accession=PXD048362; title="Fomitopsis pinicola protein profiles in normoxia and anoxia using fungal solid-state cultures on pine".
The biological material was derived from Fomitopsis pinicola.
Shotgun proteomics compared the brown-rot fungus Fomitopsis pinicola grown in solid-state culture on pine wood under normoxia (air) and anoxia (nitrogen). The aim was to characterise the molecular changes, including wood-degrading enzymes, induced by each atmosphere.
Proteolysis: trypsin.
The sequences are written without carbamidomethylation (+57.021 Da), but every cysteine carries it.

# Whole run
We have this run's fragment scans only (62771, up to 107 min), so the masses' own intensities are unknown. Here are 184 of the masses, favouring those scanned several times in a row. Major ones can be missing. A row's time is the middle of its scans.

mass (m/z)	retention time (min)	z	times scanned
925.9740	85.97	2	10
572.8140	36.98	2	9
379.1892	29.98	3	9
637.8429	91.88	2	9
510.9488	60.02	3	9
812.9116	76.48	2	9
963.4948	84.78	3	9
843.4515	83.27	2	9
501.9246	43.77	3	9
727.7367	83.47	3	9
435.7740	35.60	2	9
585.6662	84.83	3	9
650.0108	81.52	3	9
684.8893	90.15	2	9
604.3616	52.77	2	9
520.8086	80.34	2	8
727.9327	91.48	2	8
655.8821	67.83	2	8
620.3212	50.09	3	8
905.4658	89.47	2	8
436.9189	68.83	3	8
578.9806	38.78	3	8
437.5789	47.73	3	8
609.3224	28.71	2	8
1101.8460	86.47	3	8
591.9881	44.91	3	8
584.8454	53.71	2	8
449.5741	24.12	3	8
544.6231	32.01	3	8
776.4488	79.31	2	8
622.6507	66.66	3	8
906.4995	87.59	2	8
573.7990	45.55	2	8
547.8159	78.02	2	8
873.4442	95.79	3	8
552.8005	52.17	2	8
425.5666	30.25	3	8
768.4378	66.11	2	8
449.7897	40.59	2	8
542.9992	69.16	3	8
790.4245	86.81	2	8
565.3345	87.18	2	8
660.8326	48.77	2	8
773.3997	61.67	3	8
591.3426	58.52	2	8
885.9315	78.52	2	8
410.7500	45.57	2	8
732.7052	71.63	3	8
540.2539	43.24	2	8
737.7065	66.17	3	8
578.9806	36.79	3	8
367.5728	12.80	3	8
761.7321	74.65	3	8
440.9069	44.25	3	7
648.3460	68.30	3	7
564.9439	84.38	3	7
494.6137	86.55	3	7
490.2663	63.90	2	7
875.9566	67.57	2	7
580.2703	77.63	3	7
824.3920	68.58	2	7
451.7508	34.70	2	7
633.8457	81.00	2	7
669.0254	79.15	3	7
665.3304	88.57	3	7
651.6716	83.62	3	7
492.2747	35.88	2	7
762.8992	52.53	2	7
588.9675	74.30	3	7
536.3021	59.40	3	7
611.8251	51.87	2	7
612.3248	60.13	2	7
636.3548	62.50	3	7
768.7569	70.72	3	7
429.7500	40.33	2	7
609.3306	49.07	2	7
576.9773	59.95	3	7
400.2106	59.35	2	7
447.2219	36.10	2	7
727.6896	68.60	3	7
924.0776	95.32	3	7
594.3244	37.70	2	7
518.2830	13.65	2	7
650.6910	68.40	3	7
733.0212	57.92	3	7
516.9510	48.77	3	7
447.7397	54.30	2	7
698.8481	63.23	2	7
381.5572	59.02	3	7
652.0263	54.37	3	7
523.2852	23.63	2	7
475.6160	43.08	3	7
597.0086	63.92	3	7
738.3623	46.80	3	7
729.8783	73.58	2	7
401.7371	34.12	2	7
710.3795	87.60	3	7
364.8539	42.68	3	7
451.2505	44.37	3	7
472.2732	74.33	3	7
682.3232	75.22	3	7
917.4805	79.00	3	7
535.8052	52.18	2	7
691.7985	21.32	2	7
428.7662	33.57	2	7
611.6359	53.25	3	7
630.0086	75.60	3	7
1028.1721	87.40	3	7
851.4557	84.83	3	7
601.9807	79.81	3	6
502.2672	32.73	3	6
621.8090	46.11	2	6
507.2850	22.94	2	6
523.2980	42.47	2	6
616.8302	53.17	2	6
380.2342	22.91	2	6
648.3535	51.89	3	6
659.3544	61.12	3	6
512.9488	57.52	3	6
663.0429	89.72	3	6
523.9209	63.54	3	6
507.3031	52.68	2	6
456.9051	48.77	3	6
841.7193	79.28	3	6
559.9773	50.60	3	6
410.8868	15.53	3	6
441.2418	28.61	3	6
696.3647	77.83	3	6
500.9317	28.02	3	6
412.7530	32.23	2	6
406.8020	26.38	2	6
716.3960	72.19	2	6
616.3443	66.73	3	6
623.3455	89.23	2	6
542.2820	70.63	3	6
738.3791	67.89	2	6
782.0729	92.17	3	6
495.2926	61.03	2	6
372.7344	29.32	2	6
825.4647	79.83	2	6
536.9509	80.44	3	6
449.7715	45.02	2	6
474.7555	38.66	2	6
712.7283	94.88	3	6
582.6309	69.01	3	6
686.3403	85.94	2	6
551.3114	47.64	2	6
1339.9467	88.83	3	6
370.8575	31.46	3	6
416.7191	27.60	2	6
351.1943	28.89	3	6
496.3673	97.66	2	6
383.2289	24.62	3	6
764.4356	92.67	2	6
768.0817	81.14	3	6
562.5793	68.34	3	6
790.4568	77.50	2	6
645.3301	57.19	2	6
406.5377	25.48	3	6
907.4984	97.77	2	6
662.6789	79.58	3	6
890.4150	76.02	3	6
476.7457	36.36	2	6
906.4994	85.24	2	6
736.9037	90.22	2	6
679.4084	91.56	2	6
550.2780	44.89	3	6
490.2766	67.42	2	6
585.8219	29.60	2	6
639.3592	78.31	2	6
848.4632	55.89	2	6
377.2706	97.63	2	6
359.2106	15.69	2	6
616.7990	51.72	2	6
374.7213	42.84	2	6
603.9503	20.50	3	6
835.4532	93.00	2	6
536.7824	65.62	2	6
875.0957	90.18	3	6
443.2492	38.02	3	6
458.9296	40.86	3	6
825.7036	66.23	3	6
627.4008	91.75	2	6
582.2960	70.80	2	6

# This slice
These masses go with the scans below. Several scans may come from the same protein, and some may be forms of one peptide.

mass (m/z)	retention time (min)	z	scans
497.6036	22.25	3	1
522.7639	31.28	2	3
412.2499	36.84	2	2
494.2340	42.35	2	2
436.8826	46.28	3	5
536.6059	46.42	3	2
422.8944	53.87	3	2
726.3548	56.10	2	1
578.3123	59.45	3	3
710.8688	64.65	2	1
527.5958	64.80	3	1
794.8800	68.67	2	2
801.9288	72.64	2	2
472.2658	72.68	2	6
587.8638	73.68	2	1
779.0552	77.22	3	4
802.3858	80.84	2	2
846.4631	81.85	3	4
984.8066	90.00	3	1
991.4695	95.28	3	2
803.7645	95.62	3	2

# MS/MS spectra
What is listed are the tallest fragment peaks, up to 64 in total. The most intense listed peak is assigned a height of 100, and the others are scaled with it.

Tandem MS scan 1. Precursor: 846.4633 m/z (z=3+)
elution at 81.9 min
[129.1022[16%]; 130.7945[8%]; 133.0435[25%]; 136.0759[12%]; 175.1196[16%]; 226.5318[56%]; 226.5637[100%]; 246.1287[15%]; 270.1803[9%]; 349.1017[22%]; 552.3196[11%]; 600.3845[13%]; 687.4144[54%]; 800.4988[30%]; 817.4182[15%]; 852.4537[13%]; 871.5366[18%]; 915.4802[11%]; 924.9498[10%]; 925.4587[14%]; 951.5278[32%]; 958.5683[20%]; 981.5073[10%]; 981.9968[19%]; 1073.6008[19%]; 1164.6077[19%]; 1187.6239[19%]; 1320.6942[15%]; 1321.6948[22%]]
ID: KYLFGSVGVLGQTNDSAISGALIAR - 0.90
Ions assigned:
136.0759  imm(Y)
175.1196  y1
270.1803  internal GVL
552.3196  b4
600.3845  y6
687.4144  y7
800.4988  y8
852.4537  b8
871.5366  y9
951.5278  b9
958.5683  y10
1073.6008  y11
1187.6239  y12
Probably mixed in: GMCLNLEADNVGVSIFGNDRDIK, charge 3, m/z 846.41; its peaks: b3 349.1017, y7 817.4182, y10 1164.6077, y12 1320.6942

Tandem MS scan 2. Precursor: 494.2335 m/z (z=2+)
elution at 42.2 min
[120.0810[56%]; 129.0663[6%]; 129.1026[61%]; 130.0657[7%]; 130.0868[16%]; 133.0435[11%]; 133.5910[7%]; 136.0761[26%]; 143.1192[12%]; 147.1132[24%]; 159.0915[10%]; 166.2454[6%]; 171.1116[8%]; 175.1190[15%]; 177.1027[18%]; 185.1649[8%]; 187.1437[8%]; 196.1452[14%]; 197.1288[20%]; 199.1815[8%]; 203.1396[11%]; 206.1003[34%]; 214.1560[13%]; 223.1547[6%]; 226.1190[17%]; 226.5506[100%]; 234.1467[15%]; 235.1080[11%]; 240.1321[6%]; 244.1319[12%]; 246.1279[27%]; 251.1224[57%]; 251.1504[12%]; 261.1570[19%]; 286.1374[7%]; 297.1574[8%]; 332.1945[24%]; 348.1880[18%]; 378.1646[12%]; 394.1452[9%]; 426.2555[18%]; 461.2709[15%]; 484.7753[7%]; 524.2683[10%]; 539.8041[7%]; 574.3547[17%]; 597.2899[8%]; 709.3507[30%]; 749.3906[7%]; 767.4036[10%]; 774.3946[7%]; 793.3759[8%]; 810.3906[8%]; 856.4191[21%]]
ID: MFDVYANK - 0.99
Ions assigned:
120.0810  imm(F)
129.1026  y1-H2O
130.0868  y1-NH3
136.0761  imm(Y)
147.1132  y1
244.1319  y2-NH3
251.1224  a2
261.1570  y2
332.1945  y3
378.1646  internal DVY
394.1452  b3
709.3507  y6
856.4191  y7
Probably mixed in: CIIHTAGGVLLNSK, charge 3, m/z 494.94; its peaks: y2 234.1467, y3 348.1880, y4 461.2709, b4 524.2683, y5 574.3547, b8 810.3906

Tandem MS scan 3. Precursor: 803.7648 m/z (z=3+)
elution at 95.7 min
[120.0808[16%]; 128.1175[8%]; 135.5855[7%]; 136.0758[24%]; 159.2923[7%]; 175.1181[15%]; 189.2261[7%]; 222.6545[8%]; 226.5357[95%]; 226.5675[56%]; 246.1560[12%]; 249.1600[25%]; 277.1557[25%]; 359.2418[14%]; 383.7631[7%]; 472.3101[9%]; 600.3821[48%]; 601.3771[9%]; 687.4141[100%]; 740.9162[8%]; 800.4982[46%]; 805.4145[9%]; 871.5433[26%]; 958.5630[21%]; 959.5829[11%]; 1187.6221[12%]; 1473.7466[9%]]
Relative to scan 1, this peptide measures about 128.10 Da lighter. Recurring here: scan 1's y1, y6, y7, y8, y9, y10 and y12.
ID: YLFGSVGVLGQTNDSAISGALIAR - 0.90
Ions assigned:
120.0808  imm(F)
136.0758  imm(Y)
175.1181  y1
246.1560  y2
249.1600  a2
277.1557  b2
359.2418  y3
600.3821  y6
687.4141  y7
800.4982  y8
805.4145  b8-H2O
871.5433  y9
958.5630  y10
1187.6221  y12
1473.7466  y15

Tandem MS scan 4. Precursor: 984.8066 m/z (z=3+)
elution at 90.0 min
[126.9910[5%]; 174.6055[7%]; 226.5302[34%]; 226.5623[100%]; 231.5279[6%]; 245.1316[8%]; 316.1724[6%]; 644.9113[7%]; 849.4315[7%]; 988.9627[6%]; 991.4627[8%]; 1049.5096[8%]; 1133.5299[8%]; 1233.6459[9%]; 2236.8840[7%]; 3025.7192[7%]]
ID: LMAEELGLDINDEEFAIAEAESKEASK - 0.60
Ions assigned:
245.1316  b2
316.1724  b3
849.4315  y8
1049.5096  y10
1133.5299  y21²⁺
1233.6459  y12

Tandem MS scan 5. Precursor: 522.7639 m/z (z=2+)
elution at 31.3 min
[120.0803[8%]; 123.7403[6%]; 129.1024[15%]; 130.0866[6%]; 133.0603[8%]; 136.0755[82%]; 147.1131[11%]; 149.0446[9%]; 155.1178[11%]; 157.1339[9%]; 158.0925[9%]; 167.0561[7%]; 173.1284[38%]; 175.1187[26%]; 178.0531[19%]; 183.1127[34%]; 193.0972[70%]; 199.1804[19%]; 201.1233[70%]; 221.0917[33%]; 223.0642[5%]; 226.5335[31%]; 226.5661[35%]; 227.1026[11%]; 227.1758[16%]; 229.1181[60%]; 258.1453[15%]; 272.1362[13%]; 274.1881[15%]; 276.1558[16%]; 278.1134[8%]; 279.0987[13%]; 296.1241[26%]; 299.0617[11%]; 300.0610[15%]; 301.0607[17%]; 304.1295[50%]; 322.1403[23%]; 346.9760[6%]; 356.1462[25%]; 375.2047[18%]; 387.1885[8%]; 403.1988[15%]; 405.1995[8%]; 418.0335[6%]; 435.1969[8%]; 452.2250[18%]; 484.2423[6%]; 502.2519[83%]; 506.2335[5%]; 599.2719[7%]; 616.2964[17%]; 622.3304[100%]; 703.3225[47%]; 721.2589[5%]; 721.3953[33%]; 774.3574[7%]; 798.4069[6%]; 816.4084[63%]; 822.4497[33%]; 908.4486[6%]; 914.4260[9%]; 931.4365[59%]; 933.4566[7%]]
ID: not identified

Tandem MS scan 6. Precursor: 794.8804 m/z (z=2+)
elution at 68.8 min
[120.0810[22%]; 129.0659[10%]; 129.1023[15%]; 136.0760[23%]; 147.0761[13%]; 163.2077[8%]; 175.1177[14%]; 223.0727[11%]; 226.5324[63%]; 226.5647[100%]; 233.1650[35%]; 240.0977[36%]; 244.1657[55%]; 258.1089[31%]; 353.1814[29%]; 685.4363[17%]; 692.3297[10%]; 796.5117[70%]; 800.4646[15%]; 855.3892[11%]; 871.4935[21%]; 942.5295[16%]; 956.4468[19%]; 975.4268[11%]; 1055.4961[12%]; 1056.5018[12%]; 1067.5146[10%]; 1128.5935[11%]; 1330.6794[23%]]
ID: EQLYVTYFEGDPK - 0.99
Ions assigned:
120.0810  imm(F)
129.1023  y1-H2O
136.0760  imm(Y)
240.0977  b2-H2O
244.1657  y2
258.1089  b2
353.1814  b3-H2O
692.3297  y6
855.3892  y7
956.4468  y8
1055.4961  y9
1056.5018  y9 isotope

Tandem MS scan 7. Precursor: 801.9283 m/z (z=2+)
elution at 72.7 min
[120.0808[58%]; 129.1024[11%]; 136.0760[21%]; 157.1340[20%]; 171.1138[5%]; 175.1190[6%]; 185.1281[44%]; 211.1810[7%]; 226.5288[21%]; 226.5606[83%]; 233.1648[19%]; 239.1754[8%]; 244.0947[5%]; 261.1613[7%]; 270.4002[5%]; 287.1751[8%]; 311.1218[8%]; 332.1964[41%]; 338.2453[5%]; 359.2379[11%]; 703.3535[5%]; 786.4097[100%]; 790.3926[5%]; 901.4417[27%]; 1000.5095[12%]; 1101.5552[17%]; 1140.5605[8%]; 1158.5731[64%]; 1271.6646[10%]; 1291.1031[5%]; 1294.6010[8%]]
ID: AIFLGTVDPQSDLAR - 0.99
Ions assigned:
120.0808  imm(F)
157.1340  a2
171.1138  internal LG
175.1190  y1
185.1281  b2
233.1648  internal IF-CO
261.1613  internal IF
332.1964  b3
359.2379  y3
786.4097  y7
901.4417  y8
1000.5095  y9
1101.5552  y10
1140.5605  y11-H2O
1158.5731  y11
1271.6646  y12

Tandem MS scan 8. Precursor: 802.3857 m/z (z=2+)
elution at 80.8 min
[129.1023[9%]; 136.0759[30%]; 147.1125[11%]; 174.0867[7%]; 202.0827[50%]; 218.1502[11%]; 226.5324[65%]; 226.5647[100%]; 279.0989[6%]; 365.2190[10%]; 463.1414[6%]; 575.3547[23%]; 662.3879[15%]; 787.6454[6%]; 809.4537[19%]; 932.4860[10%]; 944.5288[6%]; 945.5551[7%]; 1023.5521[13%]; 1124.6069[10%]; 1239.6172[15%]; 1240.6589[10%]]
ID: SNYDTDVFSPIFAK - 0.99
Ions assigned:
129.1023  y1-H2O
136.0759  imm(Y)
147.1125  y1
174.0867  a2
202.0827  b2
218.1502  y2
279.0989  internal YD
365.2190  y3
463.1414  b4-NH3
575.3547  y5
662.3879  y6
809.4537  y7
1023.5521  y9
1124.6069  y10
1239.6172  y11

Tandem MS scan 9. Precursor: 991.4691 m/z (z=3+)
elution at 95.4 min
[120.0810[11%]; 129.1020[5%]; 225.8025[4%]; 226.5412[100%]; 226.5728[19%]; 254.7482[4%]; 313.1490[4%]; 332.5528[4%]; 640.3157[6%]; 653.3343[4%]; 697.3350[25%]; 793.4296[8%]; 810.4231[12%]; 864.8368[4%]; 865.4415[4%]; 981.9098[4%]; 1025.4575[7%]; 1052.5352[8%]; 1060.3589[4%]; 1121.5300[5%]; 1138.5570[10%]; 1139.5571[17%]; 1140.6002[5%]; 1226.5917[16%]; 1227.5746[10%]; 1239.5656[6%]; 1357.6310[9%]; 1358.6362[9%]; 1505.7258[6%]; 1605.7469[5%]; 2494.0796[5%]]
ID: VDFKYNEELTQTFMSSNQIGGFFNR - 0.99
Ions assigned:
120.0810  imm(F)
640.3157  y5
653.3343  b5
697.3350  y6
810.4231  y7
1025.4575  b8
1052.5352  y9
1121.5300  b9-NH3
1138.5570  b9
1139.5571  y10
1226.5917  y11
1239.5656  b10
1357.6310  y12
1358.6362  y12 isotope
1605.7469  y14

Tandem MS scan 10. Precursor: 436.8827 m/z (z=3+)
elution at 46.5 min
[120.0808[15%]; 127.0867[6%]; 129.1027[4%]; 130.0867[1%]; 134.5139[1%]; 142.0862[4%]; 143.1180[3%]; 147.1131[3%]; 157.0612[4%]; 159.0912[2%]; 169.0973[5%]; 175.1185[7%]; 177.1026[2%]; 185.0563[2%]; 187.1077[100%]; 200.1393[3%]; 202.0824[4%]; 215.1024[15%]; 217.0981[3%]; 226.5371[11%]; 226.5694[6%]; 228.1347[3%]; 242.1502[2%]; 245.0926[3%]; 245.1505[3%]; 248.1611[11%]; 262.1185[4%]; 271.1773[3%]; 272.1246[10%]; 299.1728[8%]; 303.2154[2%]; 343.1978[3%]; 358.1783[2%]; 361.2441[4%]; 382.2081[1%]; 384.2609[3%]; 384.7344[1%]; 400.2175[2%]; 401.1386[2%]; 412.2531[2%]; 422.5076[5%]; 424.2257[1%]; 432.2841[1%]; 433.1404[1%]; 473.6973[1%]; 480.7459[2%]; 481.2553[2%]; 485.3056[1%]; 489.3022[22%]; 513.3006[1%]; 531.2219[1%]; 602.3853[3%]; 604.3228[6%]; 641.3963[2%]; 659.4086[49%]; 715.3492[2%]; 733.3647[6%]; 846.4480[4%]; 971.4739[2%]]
ID: SNFNLEDWKR - 0.99
Ions assigned:
120.0808  imm(F)
159.0912  imm(W)
175.1185  y1
185.0563  b2-NH3
202.0824  b2
245.1505  y3²⁺
303.2154  y2
358.1783  y5-H2O²⁺
480.7459  y7²⁺
489.3022  y3
604.3228  y4
715.3492  y5-H2O
733.3647  y5
846.4480  y6
Probably mixed in: DVGIGALTK, charge 2, m/z 437.26; its peaks: y1 147.1131, b2 215.1024, y2 248.1611, b3 272.1246, y3 361.2441, y4 432.2841, y6 602.3853, y7 659.4086

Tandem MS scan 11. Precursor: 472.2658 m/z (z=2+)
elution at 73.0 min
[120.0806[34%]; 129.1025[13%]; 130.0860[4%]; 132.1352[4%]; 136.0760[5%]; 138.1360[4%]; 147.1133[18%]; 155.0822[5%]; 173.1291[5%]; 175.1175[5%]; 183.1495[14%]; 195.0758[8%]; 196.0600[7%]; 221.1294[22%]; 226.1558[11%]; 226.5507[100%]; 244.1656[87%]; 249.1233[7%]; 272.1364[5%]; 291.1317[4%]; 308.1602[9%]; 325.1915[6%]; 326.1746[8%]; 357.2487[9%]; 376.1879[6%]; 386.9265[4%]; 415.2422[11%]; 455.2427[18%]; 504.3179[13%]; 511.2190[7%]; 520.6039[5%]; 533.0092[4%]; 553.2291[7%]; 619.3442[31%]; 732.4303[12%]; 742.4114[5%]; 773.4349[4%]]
ID: NPLDFLPK - 0.99
Ions assigned:
120.0806  imm(F)
129.1025  y1-H2O
130.0860  y1-NH3
147.1133  y1
195.0758  b2-NH3
226.1558  y2-H2O
244.1656  y2
308.1602  b3-NH3
325.1915  b3
357.2487  y3
376.1879  internal LDF
415.2422  y7²⁺
504.3179  y4
619.3442  y5
732.4303  y6

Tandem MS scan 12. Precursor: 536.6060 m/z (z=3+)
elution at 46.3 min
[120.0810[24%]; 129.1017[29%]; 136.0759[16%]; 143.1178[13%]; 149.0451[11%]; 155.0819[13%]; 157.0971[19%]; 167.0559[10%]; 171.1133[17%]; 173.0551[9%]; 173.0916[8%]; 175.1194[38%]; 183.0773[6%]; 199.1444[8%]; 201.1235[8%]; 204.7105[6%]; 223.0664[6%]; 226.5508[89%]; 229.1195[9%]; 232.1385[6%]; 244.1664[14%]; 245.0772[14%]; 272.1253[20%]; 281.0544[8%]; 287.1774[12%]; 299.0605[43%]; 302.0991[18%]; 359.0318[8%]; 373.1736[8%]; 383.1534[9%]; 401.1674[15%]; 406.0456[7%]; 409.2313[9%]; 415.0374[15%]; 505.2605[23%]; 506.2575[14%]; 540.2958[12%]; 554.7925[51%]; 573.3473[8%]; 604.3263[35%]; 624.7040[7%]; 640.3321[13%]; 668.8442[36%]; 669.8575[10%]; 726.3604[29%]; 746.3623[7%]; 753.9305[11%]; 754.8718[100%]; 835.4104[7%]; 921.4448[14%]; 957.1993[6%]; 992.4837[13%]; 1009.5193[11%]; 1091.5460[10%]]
ID: VGDEVVASYDELRR - 0.99
Ions assigned:
129.1017  a2
136.0759  imm(Y)
143.1178  internal VA-CO
157.0971  b2
171.1133  internal VA
173.0551  internal GD
175.1194  y1
199.1444  internal VV
201.1235  internal EV-CO
229.1195  internal EV
245.0772  internal DE
272.1253  b3
287.1774  y4²⁺
302.0991  internal GDE
373.1736  a4
383.1534  b4-H2O
401.1674  b4
505.2605  y8²⁺
554.7925  y9²⁺
573.3473  y4
604.3263  y10²⁺
668.8442  y11²⁺
726.3604  y12²⁺
746.3623  y13-NH3²⁺
754.8718  y13²⁺
921.4448  y7-NH3
992.4837  y8-NH3
1091.5460  y9-NH3

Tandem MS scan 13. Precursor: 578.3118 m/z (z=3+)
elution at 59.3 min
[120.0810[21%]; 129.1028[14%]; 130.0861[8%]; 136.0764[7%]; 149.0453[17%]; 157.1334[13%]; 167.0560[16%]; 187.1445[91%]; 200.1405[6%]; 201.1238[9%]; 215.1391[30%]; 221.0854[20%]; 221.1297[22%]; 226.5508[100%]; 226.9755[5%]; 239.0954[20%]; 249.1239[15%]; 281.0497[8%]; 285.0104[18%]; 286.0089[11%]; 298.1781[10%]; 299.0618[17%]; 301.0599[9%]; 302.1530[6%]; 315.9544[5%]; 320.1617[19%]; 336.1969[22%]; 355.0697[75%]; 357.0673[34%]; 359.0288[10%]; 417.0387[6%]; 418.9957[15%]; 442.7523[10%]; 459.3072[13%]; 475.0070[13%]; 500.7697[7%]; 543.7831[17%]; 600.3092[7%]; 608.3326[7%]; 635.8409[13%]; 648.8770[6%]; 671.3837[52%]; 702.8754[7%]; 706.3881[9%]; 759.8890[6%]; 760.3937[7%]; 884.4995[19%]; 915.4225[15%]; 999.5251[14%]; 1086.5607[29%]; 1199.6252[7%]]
ID: TLTFALSDGGVPDKVGR - 0.99
Ions assigned:
120.0810  imm(F)
187.1445  a2
215.1391  b2
298.1781  b3-H2O
302.1530  internal TFA-H2O
320.1617  internal TFA
336.1969  y6²⁺
442.7523  y9²⁺
459.3072  y4
543.7831  y11²⁺
635.8409  y13²⁺
671.3837  y6
759.8890  y15²⁺
760.3937  y15²⁺ isotope
884.4995  y9
999.5251  y10
1086.5607  y11
1199.6252  y12

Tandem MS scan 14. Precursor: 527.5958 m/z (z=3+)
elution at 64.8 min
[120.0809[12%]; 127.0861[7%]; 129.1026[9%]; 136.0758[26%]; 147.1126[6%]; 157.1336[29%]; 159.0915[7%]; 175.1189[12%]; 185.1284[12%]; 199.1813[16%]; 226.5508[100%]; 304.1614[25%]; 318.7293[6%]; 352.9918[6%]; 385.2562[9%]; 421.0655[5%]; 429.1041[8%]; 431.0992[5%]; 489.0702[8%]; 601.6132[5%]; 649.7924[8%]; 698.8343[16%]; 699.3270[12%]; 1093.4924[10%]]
ID: no reliable match

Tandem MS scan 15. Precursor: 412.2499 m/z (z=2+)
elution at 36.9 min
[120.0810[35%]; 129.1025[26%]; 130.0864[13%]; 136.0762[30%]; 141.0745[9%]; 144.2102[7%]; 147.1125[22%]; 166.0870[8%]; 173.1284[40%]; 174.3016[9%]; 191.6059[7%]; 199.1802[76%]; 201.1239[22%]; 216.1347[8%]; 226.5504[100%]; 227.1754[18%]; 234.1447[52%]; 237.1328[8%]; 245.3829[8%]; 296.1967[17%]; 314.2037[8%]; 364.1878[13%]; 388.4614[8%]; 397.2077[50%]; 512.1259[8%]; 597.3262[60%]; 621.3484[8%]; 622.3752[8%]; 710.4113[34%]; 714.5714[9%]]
ID: ILSIYSK - 0.99
Ions assigned:
129.1025  y1-H2O
130.0864  y1-NH3
136.0762  imm(Y)
147.1125  y1
173.1284  internal LS-CO
199.1802  a2
201.1239  internal LS
216.1347  y2-H2O
227.1754  b2
234.1447  y2
296.1967  b3-H2O
314.2037  b3
364.1878  internal SIY
397.2077  y3
597.3262  y5
710.4113  y6

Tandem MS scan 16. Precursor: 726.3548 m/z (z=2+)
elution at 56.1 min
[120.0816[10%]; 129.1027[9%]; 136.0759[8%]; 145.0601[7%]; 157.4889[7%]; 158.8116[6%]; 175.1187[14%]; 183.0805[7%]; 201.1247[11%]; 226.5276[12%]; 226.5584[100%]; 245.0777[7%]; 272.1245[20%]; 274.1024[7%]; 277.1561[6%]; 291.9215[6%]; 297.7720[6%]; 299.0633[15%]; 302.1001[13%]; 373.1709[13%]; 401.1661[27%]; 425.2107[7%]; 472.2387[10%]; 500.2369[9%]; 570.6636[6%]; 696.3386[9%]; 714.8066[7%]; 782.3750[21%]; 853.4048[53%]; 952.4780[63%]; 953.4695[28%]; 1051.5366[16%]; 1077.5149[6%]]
Relative to scan 12, the neutral mass is about 156.10 Da lighter. Recurring here: scan 12's b3, b4 and y1.
ID: VGDEVVASYDELR - 0.99
Ions assigned:
129.1027  a2
136.0759  imm(Y)
175.1187  y1
245.0777  internal DE
272.1245  b3
302.1001  internal GDE
373.1709  a4
401.1661  b4
472.2387  a5
500.2369  b5
782.3750  y6
853.4048  y7
952.4780  y8
1051.5366  y9

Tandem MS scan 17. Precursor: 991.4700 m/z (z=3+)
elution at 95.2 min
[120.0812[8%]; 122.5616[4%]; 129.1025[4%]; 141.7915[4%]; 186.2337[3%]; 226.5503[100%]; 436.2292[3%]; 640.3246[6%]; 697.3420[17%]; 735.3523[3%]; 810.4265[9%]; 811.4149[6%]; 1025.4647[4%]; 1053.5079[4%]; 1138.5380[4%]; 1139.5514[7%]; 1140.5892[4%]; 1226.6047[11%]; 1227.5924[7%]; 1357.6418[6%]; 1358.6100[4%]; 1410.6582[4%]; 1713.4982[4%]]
The same precursor as scan 9 and at about the same time. The peaks in common include that scan's b8, b9, y5, y6, y7, y10, y11 and y12.
ID: VDFKYNEELTQTFMSSNQIGGFFNR - 0.90
Ions assigned:
120.0812  imm(F)
436.2292  y3
640.3246  y5
697.3420  y6
810.4265  y7
1025.4647  b8
1138.5380  b9
1139.5514  y10
1226.6047  y11
1357.6418  y12

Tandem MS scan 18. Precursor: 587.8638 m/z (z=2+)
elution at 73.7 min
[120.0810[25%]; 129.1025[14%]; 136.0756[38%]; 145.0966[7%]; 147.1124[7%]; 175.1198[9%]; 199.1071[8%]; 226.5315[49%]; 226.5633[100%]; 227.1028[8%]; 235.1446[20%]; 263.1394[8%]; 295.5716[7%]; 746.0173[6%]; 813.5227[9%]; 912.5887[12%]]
ID: YVVTTLLIPR - 0.75
Ions assigned:
136.0756  imm(Y)
175.1198  y1
235.1446  a2
263.1394  b2
813.5227  y7
912.5887  y8

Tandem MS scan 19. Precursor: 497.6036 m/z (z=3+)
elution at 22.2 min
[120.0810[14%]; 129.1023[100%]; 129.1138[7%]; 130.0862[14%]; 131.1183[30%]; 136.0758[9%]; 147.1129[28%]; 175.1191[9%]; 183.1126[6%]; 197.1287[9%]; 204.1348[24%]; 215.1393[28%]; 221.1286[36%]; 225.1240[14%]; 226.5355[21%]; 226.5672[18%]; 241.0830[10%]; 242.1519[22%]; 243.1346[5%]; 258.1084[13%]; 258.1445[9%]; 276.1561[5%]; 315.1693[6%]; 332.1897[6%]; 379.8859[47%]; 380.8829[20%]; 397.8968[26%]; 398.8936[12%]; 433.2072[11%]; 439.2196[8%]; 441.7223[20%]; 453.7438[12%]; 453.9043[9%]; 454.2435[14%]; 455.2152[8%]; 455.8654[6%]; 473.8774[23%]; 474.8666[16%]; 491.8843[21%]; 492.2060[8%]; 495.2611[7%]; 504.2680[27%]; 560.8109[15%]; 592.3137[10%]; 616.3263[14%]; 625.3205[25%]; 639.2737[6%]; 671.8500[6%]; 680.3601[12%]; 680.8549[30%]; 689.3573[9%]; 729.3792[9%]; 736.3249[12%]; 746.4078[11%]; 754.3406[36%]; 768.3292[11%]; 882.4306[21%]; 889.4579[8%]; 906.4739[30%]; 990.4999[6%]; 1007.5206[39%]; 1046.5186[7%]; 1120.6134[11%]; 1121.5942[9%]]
ID: IQELTGTRPYQGK - 0.99
Ions assigned:
129.1023  y1-H2O
129.1138  imm(R)
130.0862  y1-NH3
136.0758  imm(Y)
147.1129  y1
204.1348  y2
225.1240  b2-NH3
242.1519  b2
315.1693  y3-NH3
332.1897  y3
453.7438  y8²⁺
454.2435  y8²⁺ isotope
495.2611  y4
504.2680  y9²⁺
560.8109  y10²⁺
592.3137  y5
616.3263  y11-H2O²⁺
625.3205  y11²⁺
680.3601  y12-H2O²⁺
680.8549  y12-NH3²⁺
689.3573  y12²⁺
889.4579  y8-NH3
906.4739  y8
990.4999  y9-NH3
1007.5206  y9
1120.6134  y10

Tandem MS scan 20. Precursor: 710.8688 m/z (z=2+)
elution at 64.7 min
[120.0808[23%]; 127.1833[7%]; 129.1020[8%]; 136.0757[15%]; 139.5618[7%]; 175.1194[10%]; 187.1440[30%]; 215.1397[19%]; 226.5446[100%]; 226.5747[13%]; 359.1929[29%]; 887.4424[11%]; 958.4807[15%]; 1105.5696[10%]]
Relative to scan 13, this peptide measures about 312.19 Da lighter. Shared peaks include scan 13's b2. Moved by the same mass: that scan's y6 to 359.1929 (y3 here), y12 to 887.4424 (y9 here).
ID: TLTFALSDGGVPDK - 0.90
Ions assigned:
120.0808  imm(F)
129.1020  y1-H2O
187.1440  a2
215.1397  b2
359.1929  y3
887.4424  y9
958.4807  y10
1105.5696  y11

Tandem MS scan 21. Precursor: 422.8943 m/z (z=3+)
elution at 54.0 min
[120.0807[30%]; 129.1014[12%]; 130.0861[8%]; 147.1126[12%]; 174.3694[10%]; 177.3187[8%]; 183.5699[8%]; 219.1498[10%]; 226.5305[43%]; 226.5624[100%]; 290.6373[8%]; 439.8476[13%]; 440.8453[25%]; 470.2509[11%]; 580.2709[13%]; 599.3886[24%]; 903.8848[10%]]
ID: LDVHDIANLEK - 0.85
Ions assigned:
129.1014  y1-H2O
130.0861  y1-NH3
147.1126  y1
290.6373  b5²⁺
470.2509  y8²⁺
580.2709  b5

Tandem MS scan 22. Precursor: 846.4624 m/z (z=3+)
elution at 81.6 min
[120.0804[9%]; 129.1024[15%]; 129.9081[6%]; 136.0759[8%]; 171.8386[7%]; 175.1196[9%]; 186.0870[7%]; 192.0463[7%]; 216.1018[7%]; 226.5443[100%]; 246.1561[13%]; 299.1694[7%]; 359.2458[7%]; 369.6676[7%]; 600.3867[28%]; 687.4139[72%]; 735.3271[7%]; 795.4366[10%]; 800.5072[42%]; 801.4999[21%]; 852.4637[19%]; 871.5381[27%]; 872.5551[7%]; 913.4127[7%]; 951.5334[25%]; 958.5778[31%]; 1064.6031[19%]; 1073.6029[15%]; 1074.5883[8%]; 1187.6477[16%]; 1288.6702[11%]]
The same precursor as scan 1 and at about the same time. The peaks in common include that scan's y1, y6, y7, y8, y9, y10, y11 and y12.
ID: KYLFGSVGVLGQTNDSAISGALIAR - 0.99
Ions assigned:
120.0804  imm(F)
136.0759  imm(Y)
175.1196  y1
186.0870  internal GQ
246.1561  y2
359.2458  y3
600.3867  y6
687.4139  y7
795.4366  b7
800.5072  y8
852.4637  b8
871.5381  y9
951.5334  b9
958.5778  y10
1064.6031  b10
1073.6029  y11
1187.6477  y12
1288.6702  y13

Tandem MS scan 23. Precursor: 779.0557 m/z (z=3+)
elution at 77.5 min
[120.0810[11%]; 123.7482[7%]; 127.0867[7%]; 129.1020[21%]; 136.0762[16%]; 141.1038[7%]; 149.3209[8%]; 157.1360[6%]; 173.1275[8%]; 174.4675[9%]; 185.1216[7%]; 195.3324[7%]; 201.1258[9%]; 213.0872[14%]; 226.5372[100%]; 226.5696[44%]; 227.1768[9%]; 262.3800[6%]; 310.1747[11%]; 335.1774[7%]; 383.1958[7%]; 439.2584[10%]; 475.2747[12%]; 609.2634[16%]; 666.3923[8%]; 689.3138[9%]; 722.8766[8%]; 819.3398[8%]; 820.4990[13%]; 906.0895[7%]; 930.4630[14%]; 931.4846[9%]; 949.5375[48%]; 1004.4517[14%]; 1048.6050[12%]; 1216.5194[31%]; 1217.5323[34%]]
ID: GPDIKPVIEVAPDWESYEYK - 0.90
Ions assigned:
127.0867  a2
129.1020  y1-H2O
136.0762  imm(Y)
310.1747  y2
383.1958  b4
439.2584  internal PVIE
475.2747  b9²⁺
689.3138  y5
820.4990  b8
949.5375  b9
1004.4517  y7
1048.6050  b10
1216.5194  y9
1217.5323  y9 isotope

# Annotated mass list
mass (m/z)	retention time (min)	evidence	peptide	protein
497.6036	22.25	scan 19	IQELTGTRPYQGK	ALA1
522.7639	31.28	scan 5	unlabelled	-
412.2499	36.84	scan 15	ILSIYSK	ALA1
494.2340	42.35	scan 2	MFDVYANK	ALA1
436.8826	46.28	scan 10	SNFNLEDWKR	Elongation factor 1-gamma (S8DUG1)
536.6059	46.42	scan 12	VGDEVVASYDELRR	ALA1
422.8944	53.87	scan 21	LDVHDIANLEK	ALA1
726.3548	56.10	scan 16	VGDEVVASYDELR	ALA1
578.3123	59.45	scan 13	TLTFALSDGGVPDKVGR	ALA1
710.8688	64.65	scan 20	TLTFALSDGGVPDK	ALA1
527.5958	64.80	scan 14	unlabelled	-
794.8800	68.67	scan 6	EQLYVTYFEGDPK	ALA1
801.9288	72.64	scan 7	AIFLGTVDPQSDLAR	ALA1
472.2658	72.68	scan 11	NPLDFLPK	Elongation factor 1-gamma (S8DUG1)
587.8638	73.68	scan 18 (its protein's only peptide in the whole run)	YVVTTLLIPR (uncertain)	MPN domain-containing protein (A0A165LYB1), if the peptide is right (rests on one peptide)
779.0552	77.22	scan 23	GPDIKPVIEVAPDWESYEYK	Elongation factor 1-gamma (S8DUG1)
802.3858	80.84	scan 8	SNYDTDVFSPIFAK	ALA1
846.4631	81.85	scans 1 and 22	KYLFGSVGVLGQTNDSAISGALIAR	Elongation factor 1-gamma (S8DUG1)
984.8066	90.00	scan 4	LMAEELGLDINDEEFAIAEAESKEASK (uncertain)	ALA1, if the peptide is right
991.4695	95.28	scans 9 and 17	VDFKYNEELTQTFMSSNQIGGFFNR	Elongation factor 1-gamma (S8DUG1)
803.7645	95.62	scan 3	YLFGSVGVLGQTNDSAISGALIAR	Elongation factor 1-gamma (S8DUG1)

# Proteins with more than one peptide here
- Scans 1, 3, 9, 10, 11, 17, 22 and 23: 6 peptides of Elongation factor 1-gamma (FOMPIDRAFT_1025472, S8DUG1, Fomitopsis schrenkii). These scans cover residues 264-281, 312-336 and 342-386 of its 421 residues.
- Scans 2, 6, 7, 8, 12, 13, 15, 16, 19, 20 and 21: 11 peptides of Alanine--tRNA ligase (ALA1, S8E422, Fomitopsis schrenkii). These scans cover residues 55-69, 135-147, 260-286, 308-324, 397-404, 473-483, 505-511 and 583-596 of its 958 residues. Scan 4 may belong here too.